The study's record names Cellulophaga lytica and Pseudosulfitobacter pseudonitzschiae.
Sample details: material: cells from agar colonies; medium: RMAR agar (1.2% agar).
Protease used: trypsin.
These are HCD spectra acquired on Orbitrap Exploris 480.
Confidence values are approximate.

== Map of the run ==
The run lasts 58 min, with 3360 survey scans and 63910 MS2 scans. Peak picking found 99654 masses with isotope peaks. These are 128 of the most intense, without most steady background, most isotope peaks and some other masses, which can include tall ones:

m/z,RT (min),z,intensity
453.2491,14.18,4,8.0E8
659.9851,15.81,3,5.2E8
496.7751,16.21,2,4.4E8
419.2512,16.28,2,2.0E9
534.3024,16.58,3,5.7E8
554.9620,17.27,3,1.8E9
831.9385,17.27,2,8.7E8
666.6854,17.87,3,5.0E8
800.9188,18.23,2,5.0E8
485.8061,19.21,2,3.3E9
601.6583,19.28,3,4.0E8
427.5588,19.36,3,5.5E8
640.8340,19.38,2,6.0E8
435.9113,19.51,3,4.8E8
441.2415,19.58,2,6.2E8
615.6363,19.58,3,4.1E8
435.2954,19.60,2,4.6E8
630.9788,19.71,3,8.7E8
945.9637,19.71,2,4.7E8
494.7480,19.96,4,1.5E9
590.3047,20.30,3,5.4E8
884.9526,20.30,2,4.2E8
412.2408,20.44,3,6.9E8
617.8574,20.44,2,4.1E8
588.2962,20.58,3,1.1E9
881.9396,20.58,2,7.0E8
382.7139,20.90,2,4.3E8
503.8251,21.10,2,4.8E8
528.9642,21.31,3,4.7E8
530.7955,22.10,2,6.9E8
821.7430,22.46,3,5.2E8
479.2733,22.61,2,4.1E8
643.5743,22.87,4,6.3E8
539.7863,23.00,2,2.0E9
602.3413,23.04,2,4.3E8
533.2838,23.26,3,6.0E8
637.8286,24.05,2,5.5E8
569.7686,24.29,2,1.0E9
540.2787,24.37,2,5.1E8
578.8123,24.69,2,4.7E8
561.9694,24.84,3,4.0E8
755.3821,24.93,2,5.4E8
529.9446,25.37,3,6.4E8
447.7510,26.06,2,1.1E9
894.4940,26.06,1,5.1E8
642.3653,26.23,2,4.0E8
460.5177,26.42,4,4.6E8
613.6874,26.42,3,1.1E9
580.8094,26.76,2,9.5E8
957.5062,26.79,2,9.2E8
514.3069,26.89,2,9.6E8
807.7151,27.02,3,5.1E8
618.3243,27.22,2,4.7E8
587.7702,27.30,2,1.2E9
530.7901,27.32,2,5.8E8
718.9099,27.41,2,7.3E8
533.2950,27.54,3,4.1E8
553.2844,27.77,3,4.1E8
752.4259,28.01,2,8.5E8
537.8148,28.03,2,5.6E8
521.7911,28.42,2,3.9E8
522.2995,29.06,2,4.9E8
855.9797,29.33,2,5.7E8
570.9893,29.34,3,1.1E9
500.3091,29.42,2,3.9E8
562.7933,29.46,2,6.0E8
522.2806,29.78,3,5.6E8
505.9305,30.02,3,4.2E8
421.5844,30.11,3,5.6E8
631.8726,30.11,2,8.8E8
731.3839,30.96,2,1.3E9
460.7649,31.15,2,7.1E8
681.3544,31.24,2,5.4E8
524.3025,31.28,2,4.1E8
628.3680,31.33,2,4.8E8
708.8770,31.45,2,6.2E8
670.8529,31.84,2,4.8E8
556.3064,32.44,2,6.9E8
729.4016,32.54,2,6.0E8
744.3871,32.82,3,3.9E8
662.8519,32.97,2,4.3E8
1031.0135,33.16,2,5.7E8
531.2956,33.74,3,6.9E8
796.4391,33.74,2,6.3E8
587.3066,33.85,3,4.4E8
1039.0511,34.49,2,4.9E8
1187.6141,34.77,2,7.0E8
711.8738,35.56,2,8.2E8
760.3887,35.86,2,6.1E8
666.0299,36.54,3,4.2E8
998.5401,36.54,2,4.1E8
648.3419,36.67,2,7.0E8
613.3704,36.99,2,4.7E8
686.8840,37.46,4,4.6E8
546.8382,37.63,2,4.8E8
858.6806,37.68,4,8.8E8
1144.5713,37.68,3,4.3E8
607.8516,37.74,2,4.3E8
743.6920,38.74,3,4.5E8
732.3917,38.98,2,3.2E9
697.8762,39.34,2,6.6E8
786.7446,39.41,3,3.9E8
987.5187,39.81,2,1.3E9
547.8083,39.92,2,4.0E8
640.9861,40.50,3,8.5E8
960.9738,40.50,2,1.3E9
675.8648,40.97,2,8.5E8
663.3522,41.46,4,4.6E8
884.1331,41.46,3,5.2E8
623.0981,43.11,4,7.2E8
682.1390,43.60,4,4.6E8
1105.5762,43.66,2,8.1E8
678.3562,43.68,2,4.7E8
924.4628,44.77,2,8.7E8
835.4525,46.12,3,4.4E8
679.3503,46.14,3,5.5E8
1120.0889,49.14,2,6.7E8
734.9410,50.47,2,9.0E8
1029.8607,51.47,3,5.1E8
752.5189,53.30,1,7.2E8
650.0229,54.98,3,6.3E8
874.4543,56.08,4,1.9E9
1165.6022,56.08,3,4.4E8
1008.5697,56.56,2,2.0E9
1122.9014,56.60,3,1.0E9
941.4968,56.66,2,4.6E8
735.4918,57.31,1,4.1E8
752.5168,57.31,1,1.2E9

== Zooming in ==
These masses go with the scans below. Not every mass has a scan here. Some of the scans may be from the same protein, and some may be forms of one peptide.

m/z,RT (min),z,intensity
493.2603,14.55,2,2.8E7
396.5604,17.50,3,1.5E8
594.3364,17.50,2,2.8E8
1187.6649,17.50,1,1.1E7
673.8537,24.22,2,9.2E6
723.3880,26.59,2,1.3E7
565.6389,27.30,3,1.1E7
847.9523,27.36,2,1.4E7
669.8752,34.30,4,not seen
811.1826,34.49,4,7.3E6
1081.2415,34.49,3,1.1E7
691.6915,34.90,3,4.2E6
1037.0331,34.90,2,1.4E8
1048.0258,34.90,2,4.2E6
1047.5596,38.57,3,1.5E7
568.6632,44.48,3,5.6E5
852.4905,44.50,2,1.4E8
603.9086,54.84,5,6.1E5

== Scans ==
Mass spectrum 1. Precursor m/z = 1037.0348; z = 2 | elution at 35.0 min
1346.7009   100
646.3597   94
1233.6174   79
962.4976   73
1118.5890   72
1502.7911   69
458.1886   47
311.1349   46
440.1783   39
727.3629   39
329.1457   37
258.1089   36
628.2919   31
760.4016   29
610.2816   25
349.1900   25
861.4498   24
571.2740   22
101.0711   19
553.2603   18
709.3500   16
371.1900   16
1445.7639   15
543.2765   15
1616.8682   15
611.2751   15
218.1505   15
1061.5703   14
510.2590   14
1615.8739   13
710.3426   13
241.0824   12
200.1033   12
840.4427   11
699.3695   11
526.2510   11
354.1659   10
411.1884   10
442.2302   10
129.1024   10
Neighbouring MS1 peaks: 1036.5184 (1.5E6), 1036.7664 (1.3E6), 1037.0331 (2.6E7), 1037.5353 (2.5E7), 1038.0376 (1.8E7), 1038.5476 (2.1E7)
Interpretation: EAQELGVLDGVTTNPSLMAK
Confidence in the match: secure
Source protein: Probable transaldolase (tal, F0R9Y7)
Fragment matches: y13 at 1346.7009, y6 at 646.3597, y12 at 1233.6174, y9 at 962.4976, y11 at 1118.5890, y15 at 1502.7911, b4 at 458.1886, b3-H2O at 311.1349, b4-H2O at 440.1783, b7 at 727.3629, b3 at 329.1457, int QE at 258.1089, b6 at 628.2919, y7 at 760.4016, b6-H2O at 610.2816, y3 at 349.1900, y8 at 861.4498, b5 at 571.2740, immonium Q at 101.0711, b5-H2O at 553.2603, b7-H2O at 709.3500, int QEL at 371.1900, y14 at 1445.7639, a5 at 543.2765, y16 isotope at 1616.8682, y2 at 218.1505, y10 at 1061.5703, y16 at 1615.8739, b7-NH3 at 710.3426, int AQ at 200.1033, b8 at 840.4427, a7 at 699.3695, int AQEL at 442.2302, y1-H2O at 129.1024

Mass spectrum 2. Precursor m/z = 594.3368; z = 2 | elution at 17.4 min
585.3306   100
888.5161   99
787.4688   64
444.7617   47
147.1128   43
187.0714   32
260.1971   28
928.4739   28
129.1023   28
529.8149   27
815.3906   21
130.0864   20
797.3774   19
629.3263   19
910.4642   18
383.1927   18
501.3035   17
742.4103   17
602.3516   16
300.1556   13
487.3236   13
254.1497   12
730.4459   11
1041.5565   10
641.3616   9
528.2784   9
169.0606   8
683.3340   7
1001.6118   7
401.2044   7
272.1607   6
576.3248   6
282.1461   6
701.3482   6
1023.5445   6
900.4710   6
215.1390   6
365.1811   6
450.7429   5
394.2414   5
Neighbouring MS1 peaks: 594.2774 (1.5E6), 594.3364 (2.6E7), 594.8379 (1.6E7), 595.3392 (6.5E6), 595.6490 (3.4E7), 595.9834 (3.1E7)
Interpretation: EGITGKDNILK
Confidence in the match: secure
Source protein: Probable transaldolase (tal, F0R9Y7)
Fragment matches: p-H2O^2 at 585.3306, y8 at 888.5161, y7 at 787.4688, y8^2 at 444.7617, y1 at 147.1128, b2 at 187.0714, y2 at 260.1971, b9 at 928.4739, y1-H2O at 129.1023, y10^2 at 529.8149, b8 at 815.3906, y1-NH3 at 130.0864, b8-H2O at 797.3774, b9-H2O at 910.4642, b4-H2O at 383.1927, y9^2 at 501.3035, y5 at 602.3516, b3 at 300.1556, y4 at 487.3236, y6 at 730.4459, b10 at 1041.5565, b2-H2O at 169.0606, b7-H2O at 683.3340, b4 at 401.2044, a3 at 272.1607, b3-H2O at 282.1461, b7 at 701.3482, b10-H2O at 1023.5445, int IT at 215.1390, y7^2 at 394.2414

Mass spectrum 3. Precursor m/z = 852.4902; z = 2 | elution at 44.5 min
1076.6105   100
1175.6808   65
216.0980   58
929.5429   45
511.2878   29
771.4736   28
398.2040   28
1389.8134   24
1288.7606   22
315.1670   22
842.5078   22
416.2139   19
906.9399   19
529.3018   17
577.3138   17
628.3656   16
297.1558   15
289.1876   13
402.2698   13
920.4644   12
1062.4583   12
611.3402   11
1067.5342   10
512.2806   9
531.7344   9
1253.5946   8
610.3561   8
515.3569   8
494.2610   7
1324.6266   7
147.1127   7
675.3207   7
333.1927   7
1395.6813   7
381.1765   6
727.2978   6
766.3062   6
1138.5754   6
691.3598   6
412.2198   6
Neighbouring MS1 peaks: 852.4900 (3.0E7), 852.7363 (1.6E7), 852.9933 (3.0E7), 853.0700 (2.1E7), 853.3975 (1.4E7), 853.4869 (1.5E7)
Interpretation: TNVTLVFSAGQALLAAK
Confidence in the match: secure
Source protein: Probable transaldolase (tal, F0R9Y7)
Fragment matches: y11 at 1076.6105, y12 at 1175.6808, b2 at 216.0980, y10 at 929.5429, b5-H2O at 511.2878, y8 at 771.4736, b4-H2O at 398.2040, y14 at 1389.8134, y13 at 1288.7606, b3 at 315.1670, y9 at 842.5078, b4 at 416.2139, b5 at 529.3018, b6 at 628.3656, b3-H2O at 297.1558, y3 at 289.1876, y4 at 402.2698, b6-NH3 at 611.3402, b6-H2O at 610.3561, y5 at 515.3569, y1 at 147.1127

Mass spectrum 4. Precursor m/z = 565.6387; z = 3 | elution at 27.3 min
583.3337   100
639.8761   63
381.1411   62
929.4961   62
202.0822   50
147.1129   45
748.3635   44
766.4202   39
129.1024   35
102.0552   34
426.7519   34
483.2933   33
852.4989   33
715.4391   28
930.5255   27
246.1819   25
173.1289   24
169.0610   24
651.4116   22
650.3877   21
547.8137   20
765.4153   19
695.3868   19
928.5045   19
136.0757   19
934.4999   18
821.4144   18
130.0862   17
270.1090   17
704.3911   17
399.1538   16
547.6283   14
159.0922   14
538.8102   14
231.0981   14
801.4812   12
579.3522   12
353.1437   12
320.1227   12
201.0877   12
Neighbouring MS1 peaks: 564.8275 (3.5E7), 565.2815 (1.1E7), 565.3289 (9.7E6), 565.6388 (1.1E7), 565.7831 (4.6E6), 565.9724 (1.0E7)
Interpretation: EGTELAELHEQIVVK
Confidence in the match: secure
Source protein: Probable transaldolase (tal, F0R9Y7)
Fragment matches: y10^2 at 583.3337, y11^2 at 639.8761, y1 at 147.1129, y1-H2O at 129.1024, a1 at 102.0552, y7^2 at 426.7519, y8^2 at 483.2933, y7 at 852.4989, y6 at 715.4391, y2 at 246.1819, y3^2 at 173.1289, b2-H2O at 169.0610, y9^2 at 547.8137, y12-H2O^2 at 695.3868, y1-NH3 at 130.0862, b3-H2O at 270.1090, y12^2 at 704.3911, b4-H2O at 399.1538, y9-H2O^2 at 538.8102, int TE at 231.0981, int AE at 201.0877

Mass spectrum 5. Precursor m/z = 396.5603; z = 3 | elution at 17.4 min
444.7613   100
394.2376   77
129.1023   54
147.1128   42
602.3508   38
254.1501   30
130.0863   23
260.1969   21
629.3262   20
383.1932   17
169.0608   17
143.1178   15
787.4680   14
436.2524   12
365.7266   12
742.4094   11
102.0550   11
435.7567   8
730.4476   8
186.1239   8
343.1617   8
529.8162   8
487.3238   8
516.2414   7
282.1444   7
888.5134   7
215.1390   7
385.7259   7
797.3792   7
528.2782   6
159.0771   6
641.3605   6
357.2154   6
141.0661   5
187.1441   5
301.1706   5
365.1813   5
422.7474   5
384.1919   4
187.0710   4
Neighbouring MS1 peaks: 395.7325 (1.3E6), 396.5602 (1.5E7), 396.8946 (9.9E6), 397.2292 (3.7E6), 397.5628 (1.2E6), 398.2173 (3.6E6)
Same neutral mass as scan 2, in a different charge state and at about the same time. Shared peaks include scan 2's y4, y5, y6, y7, y7^2, y8, y8^2 and y10^2.
Interpretation: EGITGKDNILK
Confidence in the match: secure
Source protein: Probable transaldolase (tal, F0R9Y7)
Fragment matches: y8^2 at 444.7613, y7^2 at 394.2376, y1-H2O at 129.1023, y1 at 147.1128, y5 at 602.3508, y1-NH3 at 130.0863, y2 at 260.1969, b4-H2O at 383.1932, b2-H2O at 169.0608, y7 at 787.4680, y8-NH3^2 at 436.2524, y6^2 at 365.7266, a1 at 102.0550, y8-H2O^2 at 435.7567, y6 at 730.4476, int GK at 186.1239, int DNI at 343.1617, y10^2 at 529.8162, y4 at 487.3238, b3-H2O at 282.1444, y8 at 888.5134, int IT at 215.1390, y7-NH3^2 at 385.7259, b8-H2O at 797.3792, a2 at 159.0771, y6-NH3^2 at 357.2154, y3^2 at 187.1441, b2 at 187.0710

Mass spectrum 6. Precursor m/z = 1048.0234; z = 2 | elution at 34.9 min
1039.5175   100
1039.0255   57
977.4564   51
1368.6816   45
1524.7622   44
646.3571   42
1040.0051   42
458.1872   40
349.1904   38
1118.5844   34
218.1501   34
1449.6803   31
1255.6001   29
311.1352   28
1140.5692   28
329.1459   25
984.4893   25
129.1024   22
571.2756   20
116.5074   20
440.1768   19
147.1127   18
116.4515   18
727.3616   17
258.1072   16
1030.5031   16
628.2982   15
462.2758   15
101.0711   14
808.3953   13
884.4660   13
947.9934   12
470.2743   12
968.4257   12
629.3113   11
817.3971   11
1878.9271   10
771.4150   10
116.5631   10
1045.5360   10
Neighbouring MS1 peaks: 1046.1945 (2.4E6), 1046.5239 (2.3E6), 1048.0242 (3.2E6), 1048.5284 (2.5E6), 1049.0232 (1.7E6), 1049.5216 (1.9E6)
Compared with scan 1, this peptide measures about 21.98 Da heavier. Shared peaks include scan 1's b4, b5, b6, b7, y2, y3, y6 and y11. Shifted by that mass: scan 1's y12 to 1255.6001, y13 to 1368.6816, y15 to 1524.7622.
Interpretation: EAQELGVLDGVTTNPSLMAK plus a sodium ion in place of a proton (+21.982 Da), site not determined
Confidence in the match: probable
Source protein: Probable transaldolase (tal, F0R9Y7)
Fragment matches: p-NH3^2 at 1039.5175, p-H2O^2 at 1039.0255, b9 at 977.4564, y13 at 1368.6816, y15 at 1524.7622, y6 at 646.3571, b4 at 458.1872, y3 at 349.1904, y11 at 1118.5844, y2 at 218.1501, b14 at 1449.6803, y12 at 1255.6001, b3-H2O at 311.1352, b3 at 329.1459, y1-H2O at 129.1024, b5 at 571.2756, b4-H2O at 440.1768, y1 at 147.1127, b7 at 727.3616, int QE at 258.1072, b6 at 628.2982, y4 at 462.2758, immonium Q at 101.0711, y18^2 at 947.9934

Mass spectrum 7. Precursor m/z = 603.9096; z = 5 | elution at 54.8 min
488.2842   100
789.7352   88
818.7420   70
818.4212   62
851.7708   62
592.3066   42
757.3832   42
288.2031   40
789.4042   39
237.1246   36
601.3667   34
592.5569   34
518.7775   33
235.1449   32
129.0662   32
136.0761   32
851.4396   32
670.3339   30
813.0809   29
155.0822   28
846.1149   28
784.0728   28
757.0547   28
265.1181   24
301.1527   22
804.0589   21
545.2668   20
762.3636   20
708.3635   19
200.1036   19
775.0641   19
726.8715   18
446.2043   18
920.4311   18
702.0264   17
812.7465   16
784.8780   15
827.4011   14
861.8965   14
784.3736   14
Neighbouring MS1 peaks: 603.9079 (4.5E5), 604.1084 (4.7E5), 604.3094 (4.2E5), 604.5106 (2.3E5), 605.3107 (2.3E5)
Interpretation: AGATYVSPFIGRLDDISTDGLNLIAEIR, carrying a calcium ion in place of two protons (+37.947 Da) at an undetermined site
Confidence in the match: uncertain
Source protein: Probable transaldolase (tal, F0R9Y7), if the peptide is right
Fragment matches: y4 at 488.2842, y21^3 isotope at 789.7352, y22^3 at 818.4212, y23^3 isotope at 851.7708, y20^3 isotope at 757.3832, y2 at 288.2031, y21^3 at 789.4042, int TY-CO at 237.1246, y5 at 601.3667, b2 at 129.0662, immonium Y at 136.0761, y23^3 at 851.4396, y12^2 at 670.3339, y20^3 at 757.0547, int TY at 265.1181, b4 at 301.1527, b6-H2O at 545.2668, b3 at 200.1036, y13^2 at 726.8715, b5-H2O at 446.2043, y14^2 isotope at 784.8780, y14^2 at 784.3736

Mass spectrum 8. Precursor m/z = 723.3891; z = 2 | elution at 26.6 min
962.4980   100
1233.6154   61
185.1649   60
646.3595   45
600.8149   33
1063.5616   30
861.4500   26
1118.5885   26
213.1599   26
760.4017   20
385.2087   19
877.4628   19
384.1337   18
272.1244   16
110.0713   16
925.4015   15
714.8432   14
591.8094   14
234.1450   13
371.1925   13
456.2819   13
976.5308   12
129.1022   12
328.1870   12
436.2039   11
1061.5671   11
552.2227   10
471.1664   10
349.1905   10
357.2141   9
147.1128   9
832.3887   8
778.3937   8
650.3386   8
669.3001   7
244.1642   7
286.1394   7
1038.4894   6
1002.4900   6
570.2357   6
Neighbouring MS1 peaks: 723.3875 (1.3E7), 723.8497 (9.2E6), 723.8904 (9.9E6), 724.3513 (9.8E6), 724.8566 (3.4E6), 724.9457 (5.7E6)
Relative to scan 1, this peptide measures about 627.29 Da lighter. The peaks in common include scan 1's y3, y6, y7, y8, y9, y10, y11 and y12.
Interpretation: VLDGVTTNPSLMAK
Confidence in the match: secure
Source protein: Probable transaldolase (tal, F0R9Y7)
Fragment matches: y9 at 962.4980, y12 at 1233.6154, a2 at 185.1649, y6 at 646.3595, y8 at 861.4500, y11 at 1118.5885, b2 at 213.1599, y7 at 760.4017, b4 at 385.2087, int DGV at 272.1244, y1-H2O at 129.1022, b3 at 328.1870, y10 at 1061.5671, y3 at 349.1905, a4 at 357.2141, y1 at 147.1128, int LDG at 286.1394

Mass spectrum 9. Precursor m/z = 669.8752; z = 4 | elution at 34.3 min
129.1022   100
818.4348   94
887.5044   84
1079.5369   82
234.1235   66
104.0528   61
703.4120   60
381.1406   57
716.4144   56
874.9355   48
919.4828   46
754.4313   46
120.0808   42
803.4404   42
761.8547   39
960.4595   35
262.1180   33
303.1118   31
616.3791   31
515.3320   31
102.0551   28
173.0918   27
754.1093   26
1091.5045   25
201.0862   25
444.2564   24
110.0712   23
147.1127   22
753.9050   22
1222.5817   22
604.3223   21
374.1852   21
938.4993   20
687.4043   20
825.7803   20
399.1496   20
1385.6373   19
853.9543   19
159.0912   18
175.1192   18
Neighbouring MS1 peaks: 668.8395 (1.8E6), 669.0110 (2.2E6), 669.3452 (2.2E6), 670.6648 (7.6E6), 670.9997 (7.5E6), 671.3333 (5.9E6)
Interpretation: EGTELAELHEQIVVKLPMIKDGVK
Confidence in the match: uncertain
Source protein: Probable transaldolase (tal, F0R9Y7), if the peptide is right
Fragment matches: y1-H2O at 129.1022, y8 at 887.5044, immonium M at 104.0528, y19^3 at 716.4144, a1 at 102.0551, y20^3 at 754.1093, b10-H2O at 1091.5045, y8^2 at 444.2564, immonium H at 110.0712, y1 at 147.1127, b4-H2O at 399.1496
Probably mixed in: NFILHYGDMTDSTNLIR (3+), giving y1 at 175.1192, b2 at 262.1180, y4 at 515.3320, y5 at 616.3791, y6 at 703.4120, y7 at 818.4348, y8 at 919.4828, b8 at 960.4595, y11 at 1222.5817, y12 at 1385.6373

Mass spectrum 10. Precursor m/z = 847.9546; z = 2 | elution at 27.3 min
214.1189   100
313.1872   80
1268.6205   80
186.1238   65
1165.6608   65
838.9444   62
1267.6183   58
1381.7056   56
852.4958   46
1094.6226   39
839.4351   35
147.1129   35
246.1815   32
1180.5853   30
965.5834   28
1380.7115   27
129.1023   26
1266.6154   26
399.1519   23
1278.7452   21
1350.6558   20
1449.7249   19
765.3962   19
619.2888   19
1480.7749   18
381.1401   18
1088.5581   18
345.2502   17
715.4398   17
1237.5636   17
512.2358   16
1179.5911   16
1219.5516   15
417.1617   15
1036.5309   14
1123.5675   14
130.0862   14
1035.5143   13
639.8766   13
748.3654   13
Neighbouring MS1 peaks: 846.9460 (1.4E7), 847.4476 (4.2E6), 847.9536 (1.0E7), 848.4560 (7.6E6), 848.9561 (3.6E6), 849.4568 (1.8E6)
The same neutral mass as scan 4, at another charge and at about the same time. The peaks in common include that scan's y1, y2, y6, y7 and y11^2.
Interpretation: EGTELAELHEQIVVK
Confidence in the match: secure
Source protein: Probable transaldolase (tal, F0R9Y7)
Fragment matches: y10 at 1165.6608, p-H2O^2 at 838.9444, y7 at 852.4958, y9 at 1094.6226, p-NH3^2 at 839.4351, y1 at 147.1129, y2 at 246.1815, y8 at 965.5834, y1-H2O at 129.1023, b4-H2O at 399.1519, y11 at 1278.7452, b12 at 1350.6558, b13 at 1449.7249, b11^2 at 619.2888, y3 at 345.2502, y6 at 715.4398, b11 at 1237.5636, b5-H2O at 512.2358, b11-H2O at 1219.5516, b4 at 417.1617, y1-NH3 at 130.0862, y11^2 at 639.8766

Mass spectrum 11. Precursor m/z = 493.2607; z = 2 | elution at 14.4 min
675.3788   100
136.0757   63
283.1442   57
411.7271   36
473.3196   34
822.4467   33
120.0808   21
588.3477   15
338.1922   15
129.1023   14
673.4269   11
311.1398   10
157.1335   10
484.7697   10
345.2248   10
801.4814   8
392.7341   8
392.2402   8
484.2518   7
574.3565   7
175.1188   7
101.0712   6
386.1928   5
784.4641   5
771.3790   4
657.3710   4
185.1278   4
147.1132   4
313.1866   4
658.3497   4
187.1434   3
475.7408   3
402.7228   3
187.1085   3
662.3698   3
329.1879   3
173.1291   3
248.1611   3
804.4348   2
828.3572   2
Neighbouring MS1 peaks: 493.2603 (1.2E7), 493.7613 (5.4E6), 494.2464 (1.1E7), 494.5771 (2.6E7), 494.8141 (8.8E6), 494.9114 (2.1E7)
Interpretation: YFSDKGIR
Confidence in the match: secure
Source protein: Probable transaldolase (tal, F0R9Y7)
Fragment matches: y6 at 675.3788, immonium Y at 136.0757, a2 at 283.1442, y7^2 at 411.7271, y4 at 473.3196, y7 at 822.4467, immonium F at 120.0808, y5 at 588.3477, y6^2 at 338.1922, b2 at 311.1398, y3 at 345.2248, p-H2O^2 at 484.2518, y1 at 175.1188, y6-H2O at 657.3710, y6-NH3 at 658.3497, y7-H2O^2 at 402.7228, y6-H2O^2 at 329.1879, y7-H2O at 804.4348

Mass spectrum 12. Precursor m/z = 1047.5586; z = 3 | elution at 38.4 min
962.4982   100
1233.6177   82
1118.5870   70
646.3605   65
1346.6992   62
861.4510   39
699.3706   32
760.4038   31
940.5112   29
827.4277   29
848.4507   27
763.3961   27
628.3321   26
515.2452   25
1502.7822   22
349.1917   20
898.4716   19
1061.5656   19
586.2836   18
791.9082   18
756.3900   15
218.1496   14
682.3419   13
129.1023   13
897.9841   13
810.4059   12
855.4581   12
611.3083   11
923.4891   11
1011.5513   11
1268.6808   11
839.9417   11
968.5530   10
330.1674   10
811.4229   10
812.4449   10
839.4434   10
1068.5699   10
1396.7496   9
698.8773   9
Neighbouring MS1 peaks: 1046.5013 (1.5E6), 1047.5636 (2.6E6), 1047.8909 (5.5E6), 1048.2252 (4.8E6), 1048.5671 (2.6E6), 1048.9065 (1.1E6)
Against scan 1, this peptide measures about 1067.60 Da heavier. Shared peaks include that scan's y7, y8, y9, y10, y11, y12, y13 and y15. Moved by the same mass: that scan's b3 to 1396.7496 (b13 here).
Interpretation: IDTANLAQIKEAQELGVLDGVTTNPSLMAK
Confidence in the match: secure
Source protein: Probable transaldolase (tal, F0R9Y7)
Fragment matches: y9 at 962.4982, y12 at 1233.6177, y11 at 1118.5870, y6 at 646.3605, y13 at 1346.6992, y8 at 861.4510, b7 at 699.3706, y7 at 760.4038, b9 at 940.5112, b8 at 827.4277, b16^2 at 848.4507, b14^2 at 763.3961, b6 at 628.3321, b5 at 515.2452, y15 at 1502.7822, y3 at 349.1917, y10 at 1061.5656, y2 at 218.1496, b7-NH3 at 682.3419, y1-H2O at 129.1023, b17^2 at 897.9841, b8-NH3 at 810.4059, b6-NH3 at 611.3083, b9-NH3 at 923.4891, b12 at 1268.6808, b16-NH3^2 at 839.9417, b3 at 330.1674, b15-NH3^2 at 811.4229, b16-H2O^2 at 839.4434, b13 at 1396.7496, b13^2 at 698.8773

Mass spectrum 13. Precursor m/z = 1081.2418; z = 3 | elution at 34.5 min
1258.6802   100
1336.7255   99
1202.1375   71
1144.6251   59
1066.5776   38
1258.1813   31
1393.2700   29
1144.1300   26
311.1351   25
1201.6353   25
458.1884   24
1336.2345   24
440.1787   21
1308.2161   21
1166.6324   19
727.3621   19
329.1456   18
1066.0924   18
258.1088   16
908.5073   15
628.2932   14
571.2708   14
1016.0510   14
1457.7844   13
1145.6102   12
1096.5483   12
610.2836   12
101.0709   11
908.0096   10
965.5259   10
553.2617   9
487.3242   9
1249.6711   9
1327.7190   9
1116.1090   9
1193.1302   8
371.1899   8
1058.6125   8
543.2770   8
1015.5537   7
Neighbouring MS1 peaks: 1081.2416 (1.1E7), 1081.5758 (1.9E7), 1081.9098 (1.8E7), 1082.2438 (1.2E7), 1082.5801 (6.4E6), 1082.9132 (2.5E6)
Compared with scan 1, this peptide measures about 1168.65 Da heavier. Shared peaks include that scan's b3, b4, b5, b6 and b7.
Interpretation: EAQELGVLDGVTTNPSLMAKEGITGKDNILK
Confidence in the match: probable
Source protein: Probable transaldolase (tal, F0R9Y7)
Fragment matches: y22^2 isotope at 1144.6251, y24^2 at 1258.1813, y22^2 at 1144.1300, b3-H2O at 311.1351, y23^2 at 1201.6353, b4 at 458.1884, y26^2 at 1336.2345, b4-H2O at 440.1787, b7 at 727.3621, b3 at 329.1456, y20^2 at 1066.0924, y17^2 isotope at 908.5073, b6 at 628.2932, b5 at 571.2708, y19^2 isotope at 1016.0510, b6-H2O at 610.2836, immonium Q at 101.0709, y17^2 at 908.0096, b5-H2O at 553.2617, y4 at 487.3242, y24-NH3^2 at 1249.6711, y26-NH3^2 at 1327.7190, y23-NH3^2 at 1193.1302, int QEL at 371.1899, y10 at 1058.6125, a5 at 543.2770, y19^2 at 1015.5537

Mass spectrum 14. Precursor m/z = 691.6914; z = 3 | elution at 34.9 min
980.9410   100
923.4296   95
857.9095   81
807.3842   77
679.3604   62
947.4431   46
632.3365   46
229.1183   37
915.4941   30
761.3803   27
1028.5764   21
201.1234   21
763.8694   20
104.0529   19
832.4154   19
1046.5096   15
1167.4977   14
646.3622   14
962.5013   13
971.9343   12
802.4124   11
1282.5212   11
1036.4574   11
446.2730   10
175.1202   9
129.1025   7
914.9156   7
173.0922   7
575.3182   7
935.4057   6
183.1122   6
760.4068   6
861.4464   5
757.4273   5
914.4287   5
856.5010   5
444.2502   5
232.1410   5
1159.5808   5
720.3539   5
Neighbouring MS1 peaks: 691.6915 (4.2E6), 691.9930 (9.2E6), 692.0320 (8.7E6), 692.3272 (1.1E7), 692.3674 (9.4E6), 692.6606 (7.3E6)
Same neutral mass as scan 1, at another charge and at about the same time. The peaks in common include that scan's y6, y7, y8 and y9.
Interpretation: EAQELGVLDGVTTNPSLMAK
Confidence in the match: uncertain
Source protein: Probable transaldolase (tal, F0R9Y7), if the peptide is right
Fragment matches: y2-NH3 at 201.1234, immonium M at 104.0529, y6 at 646.3622, y9 at 962.5013, y1-H2O at 129.1025, a2 at 173.0922, y7 at 760.4068, y8 at 861.4464

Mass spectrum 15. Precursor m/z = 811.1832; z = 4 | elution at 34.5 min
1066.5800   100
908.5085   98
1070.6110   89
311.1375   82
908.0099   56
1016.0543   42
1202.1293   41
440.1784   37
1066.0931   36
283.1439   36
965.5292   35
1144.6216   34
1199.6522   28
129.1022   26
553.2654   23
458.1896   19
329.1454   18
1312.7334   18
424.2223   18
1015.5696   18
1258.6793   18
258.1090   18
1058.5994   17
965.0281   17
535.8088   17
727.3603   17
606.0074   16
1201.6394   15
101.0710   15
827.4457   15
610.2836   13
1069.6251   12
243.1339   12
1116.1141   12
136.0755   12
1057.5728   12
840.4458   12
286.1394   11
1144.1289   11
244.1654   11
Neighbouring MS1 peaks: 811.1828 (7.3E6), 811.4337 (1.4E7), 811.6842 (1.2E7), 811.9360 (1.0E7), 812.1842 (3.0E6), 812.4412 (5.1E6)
The same neutral mass as scan 13, in a different charge state and at about the same time. The peaks in common include scan 13's b3, b4, b7, y17^2, y19^2, y20^2, y22^2 and y23^2.
Interpretation: EAQELGVLDGVTTNPSLMAKEGITGKDNILK
Confidence in the match: probable
Source protein: Probable transaldolase (tal, F0R9Y7)
Fragment matches: y17^2 isotope at 908.5085, b3-H2O at 311.1375, y17^2 at 908.0099, b4-H2O at 440.1784, y20^2 at 1066.0931, y18^2 isotope at 965.5292, y1-H2O at 129.1022, b5-H2O at 553.2654, b4 at 458.1896, b3 at 329.1454, y19^2 at 1015.5696, y18^2 at 965.0281, b7 at 727.3603, y23^2 at 1201.6394, immonium Q at 101.0710, b6-H2O at 610.2836, y20-NH3^2 at 1057.5728, b8 at 840.4458, int LDG at 286.1394, y22^2 at 1144.1289, y4^2 at 244.1654

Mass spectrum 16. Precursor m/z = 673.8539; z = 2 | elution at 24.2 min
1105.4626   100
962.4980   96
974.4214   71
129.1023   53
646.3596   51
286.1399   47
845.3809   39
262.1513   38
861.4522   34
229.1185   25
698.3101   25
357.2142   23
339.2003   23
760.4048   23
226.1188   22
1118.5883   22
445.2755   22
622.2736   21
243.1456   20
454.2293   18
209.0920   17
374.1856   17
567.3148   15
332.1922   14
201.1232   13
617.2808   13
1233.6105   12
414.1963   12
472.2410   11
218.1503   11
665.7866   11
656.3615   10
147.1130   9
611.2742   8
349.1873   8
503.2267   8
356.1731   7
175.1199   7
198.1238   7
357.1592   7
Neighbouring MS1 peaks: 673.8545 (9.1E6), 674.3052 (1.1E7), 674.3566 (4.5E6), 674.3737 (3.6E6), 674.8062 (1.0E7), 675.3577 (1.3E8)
Relative to scan 8, this peptide measures about 99.07 Da lighter. Recurring here: that scan's y1, y3, y6, y7, y8, y9, y11 and y12. Shifted by that mass: scan 8's b3 to 229.1185 (b2 here), b4 to 286.1399 (b3 here).
Interpretation: LDGVTTNPSLMAK
Confidence in the match: secure
Source protein: Probable transaldolase (tal, F0R9Y7)
Fragment matches: y9 at 962.4980, y1-H2O at 129.1023, y6 at 646.3596, b3 at 286.1399, y8 at 861.4522, b2 at 229.1185, y7 at 760.4048, y11 at 1118.5883, a2 at 201.1232, y12 at 1233.6105, int TTNP at 414.1963, y2 at 218.1503, y1 at 147.1130, y3 at 349.1873

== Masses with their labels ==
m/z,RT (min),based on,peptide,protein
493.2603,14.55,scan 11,YFSDKGIR,tal
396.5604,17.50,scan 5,EGITGKDNILK,tal
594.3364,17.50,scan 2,EGITGKDNILK,tal
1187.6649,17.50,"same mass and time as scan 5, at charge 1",EGITGKDNILK,tal
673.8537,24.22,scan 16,LDGVTTNPSLMAK,tal
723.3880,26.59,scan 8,VLDGVTTNPSLMAK,tal
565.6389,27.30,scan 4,EGTELAELHEQIVVK,tal
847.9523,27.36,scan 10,EGTELAELHEQIVVK,tal
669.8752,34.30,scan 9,EGTELAELHEQIVVKLPMIKDGVK (uncertain),"tal, if the peptide is right"
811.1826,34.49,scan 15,EAQELGVLDGVTTNPSLMAKEGITGKDNILK,tal
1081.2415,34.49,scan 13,EAQELGVLDGVTTNPSLMAKEGITGKDNILK,tal
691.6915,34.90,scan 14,EAQELGVLDGVTTNPSLMAK (uncertain),"tal, if the peptide is right"
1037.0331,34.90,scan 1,EAQELGVLDGVTTNPSLMAK,tal
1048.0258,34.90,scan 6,"EAQELGVLDGVTTNPSLMAK, carrying a sodium ion in place of a proton (+21.982 Da) at an undetermined site",tal
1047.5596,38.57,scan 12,IDTANLAQIKEAQELGVLDGVTTNPSLMAK,tal
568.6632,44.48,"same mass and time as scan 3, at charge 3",TNVTLVFSAGQALLAAK,tal
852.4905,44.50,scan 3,TNVTLVFSAGQALLAAK,tal
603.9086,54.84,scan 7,"AGATYVSPFIGRLDDISTDGLNLIAEIR and a calcium ion in place of two protons (+37.947 Da), position not fixed by the fragments (only a guess)","tal, if the peptide is right"

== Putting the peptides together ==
- Scans 1, 2, 3, 4, 5, 6, 8, 10, 11, 12, 13, 15 and 16: 9 peptides of Probable transaldolase (tal, F0R9Y7). These scans cover residues 5-45, 73-87 and 100-124 of its 217 residues. Scans 7, 9 and 14 may belong here too.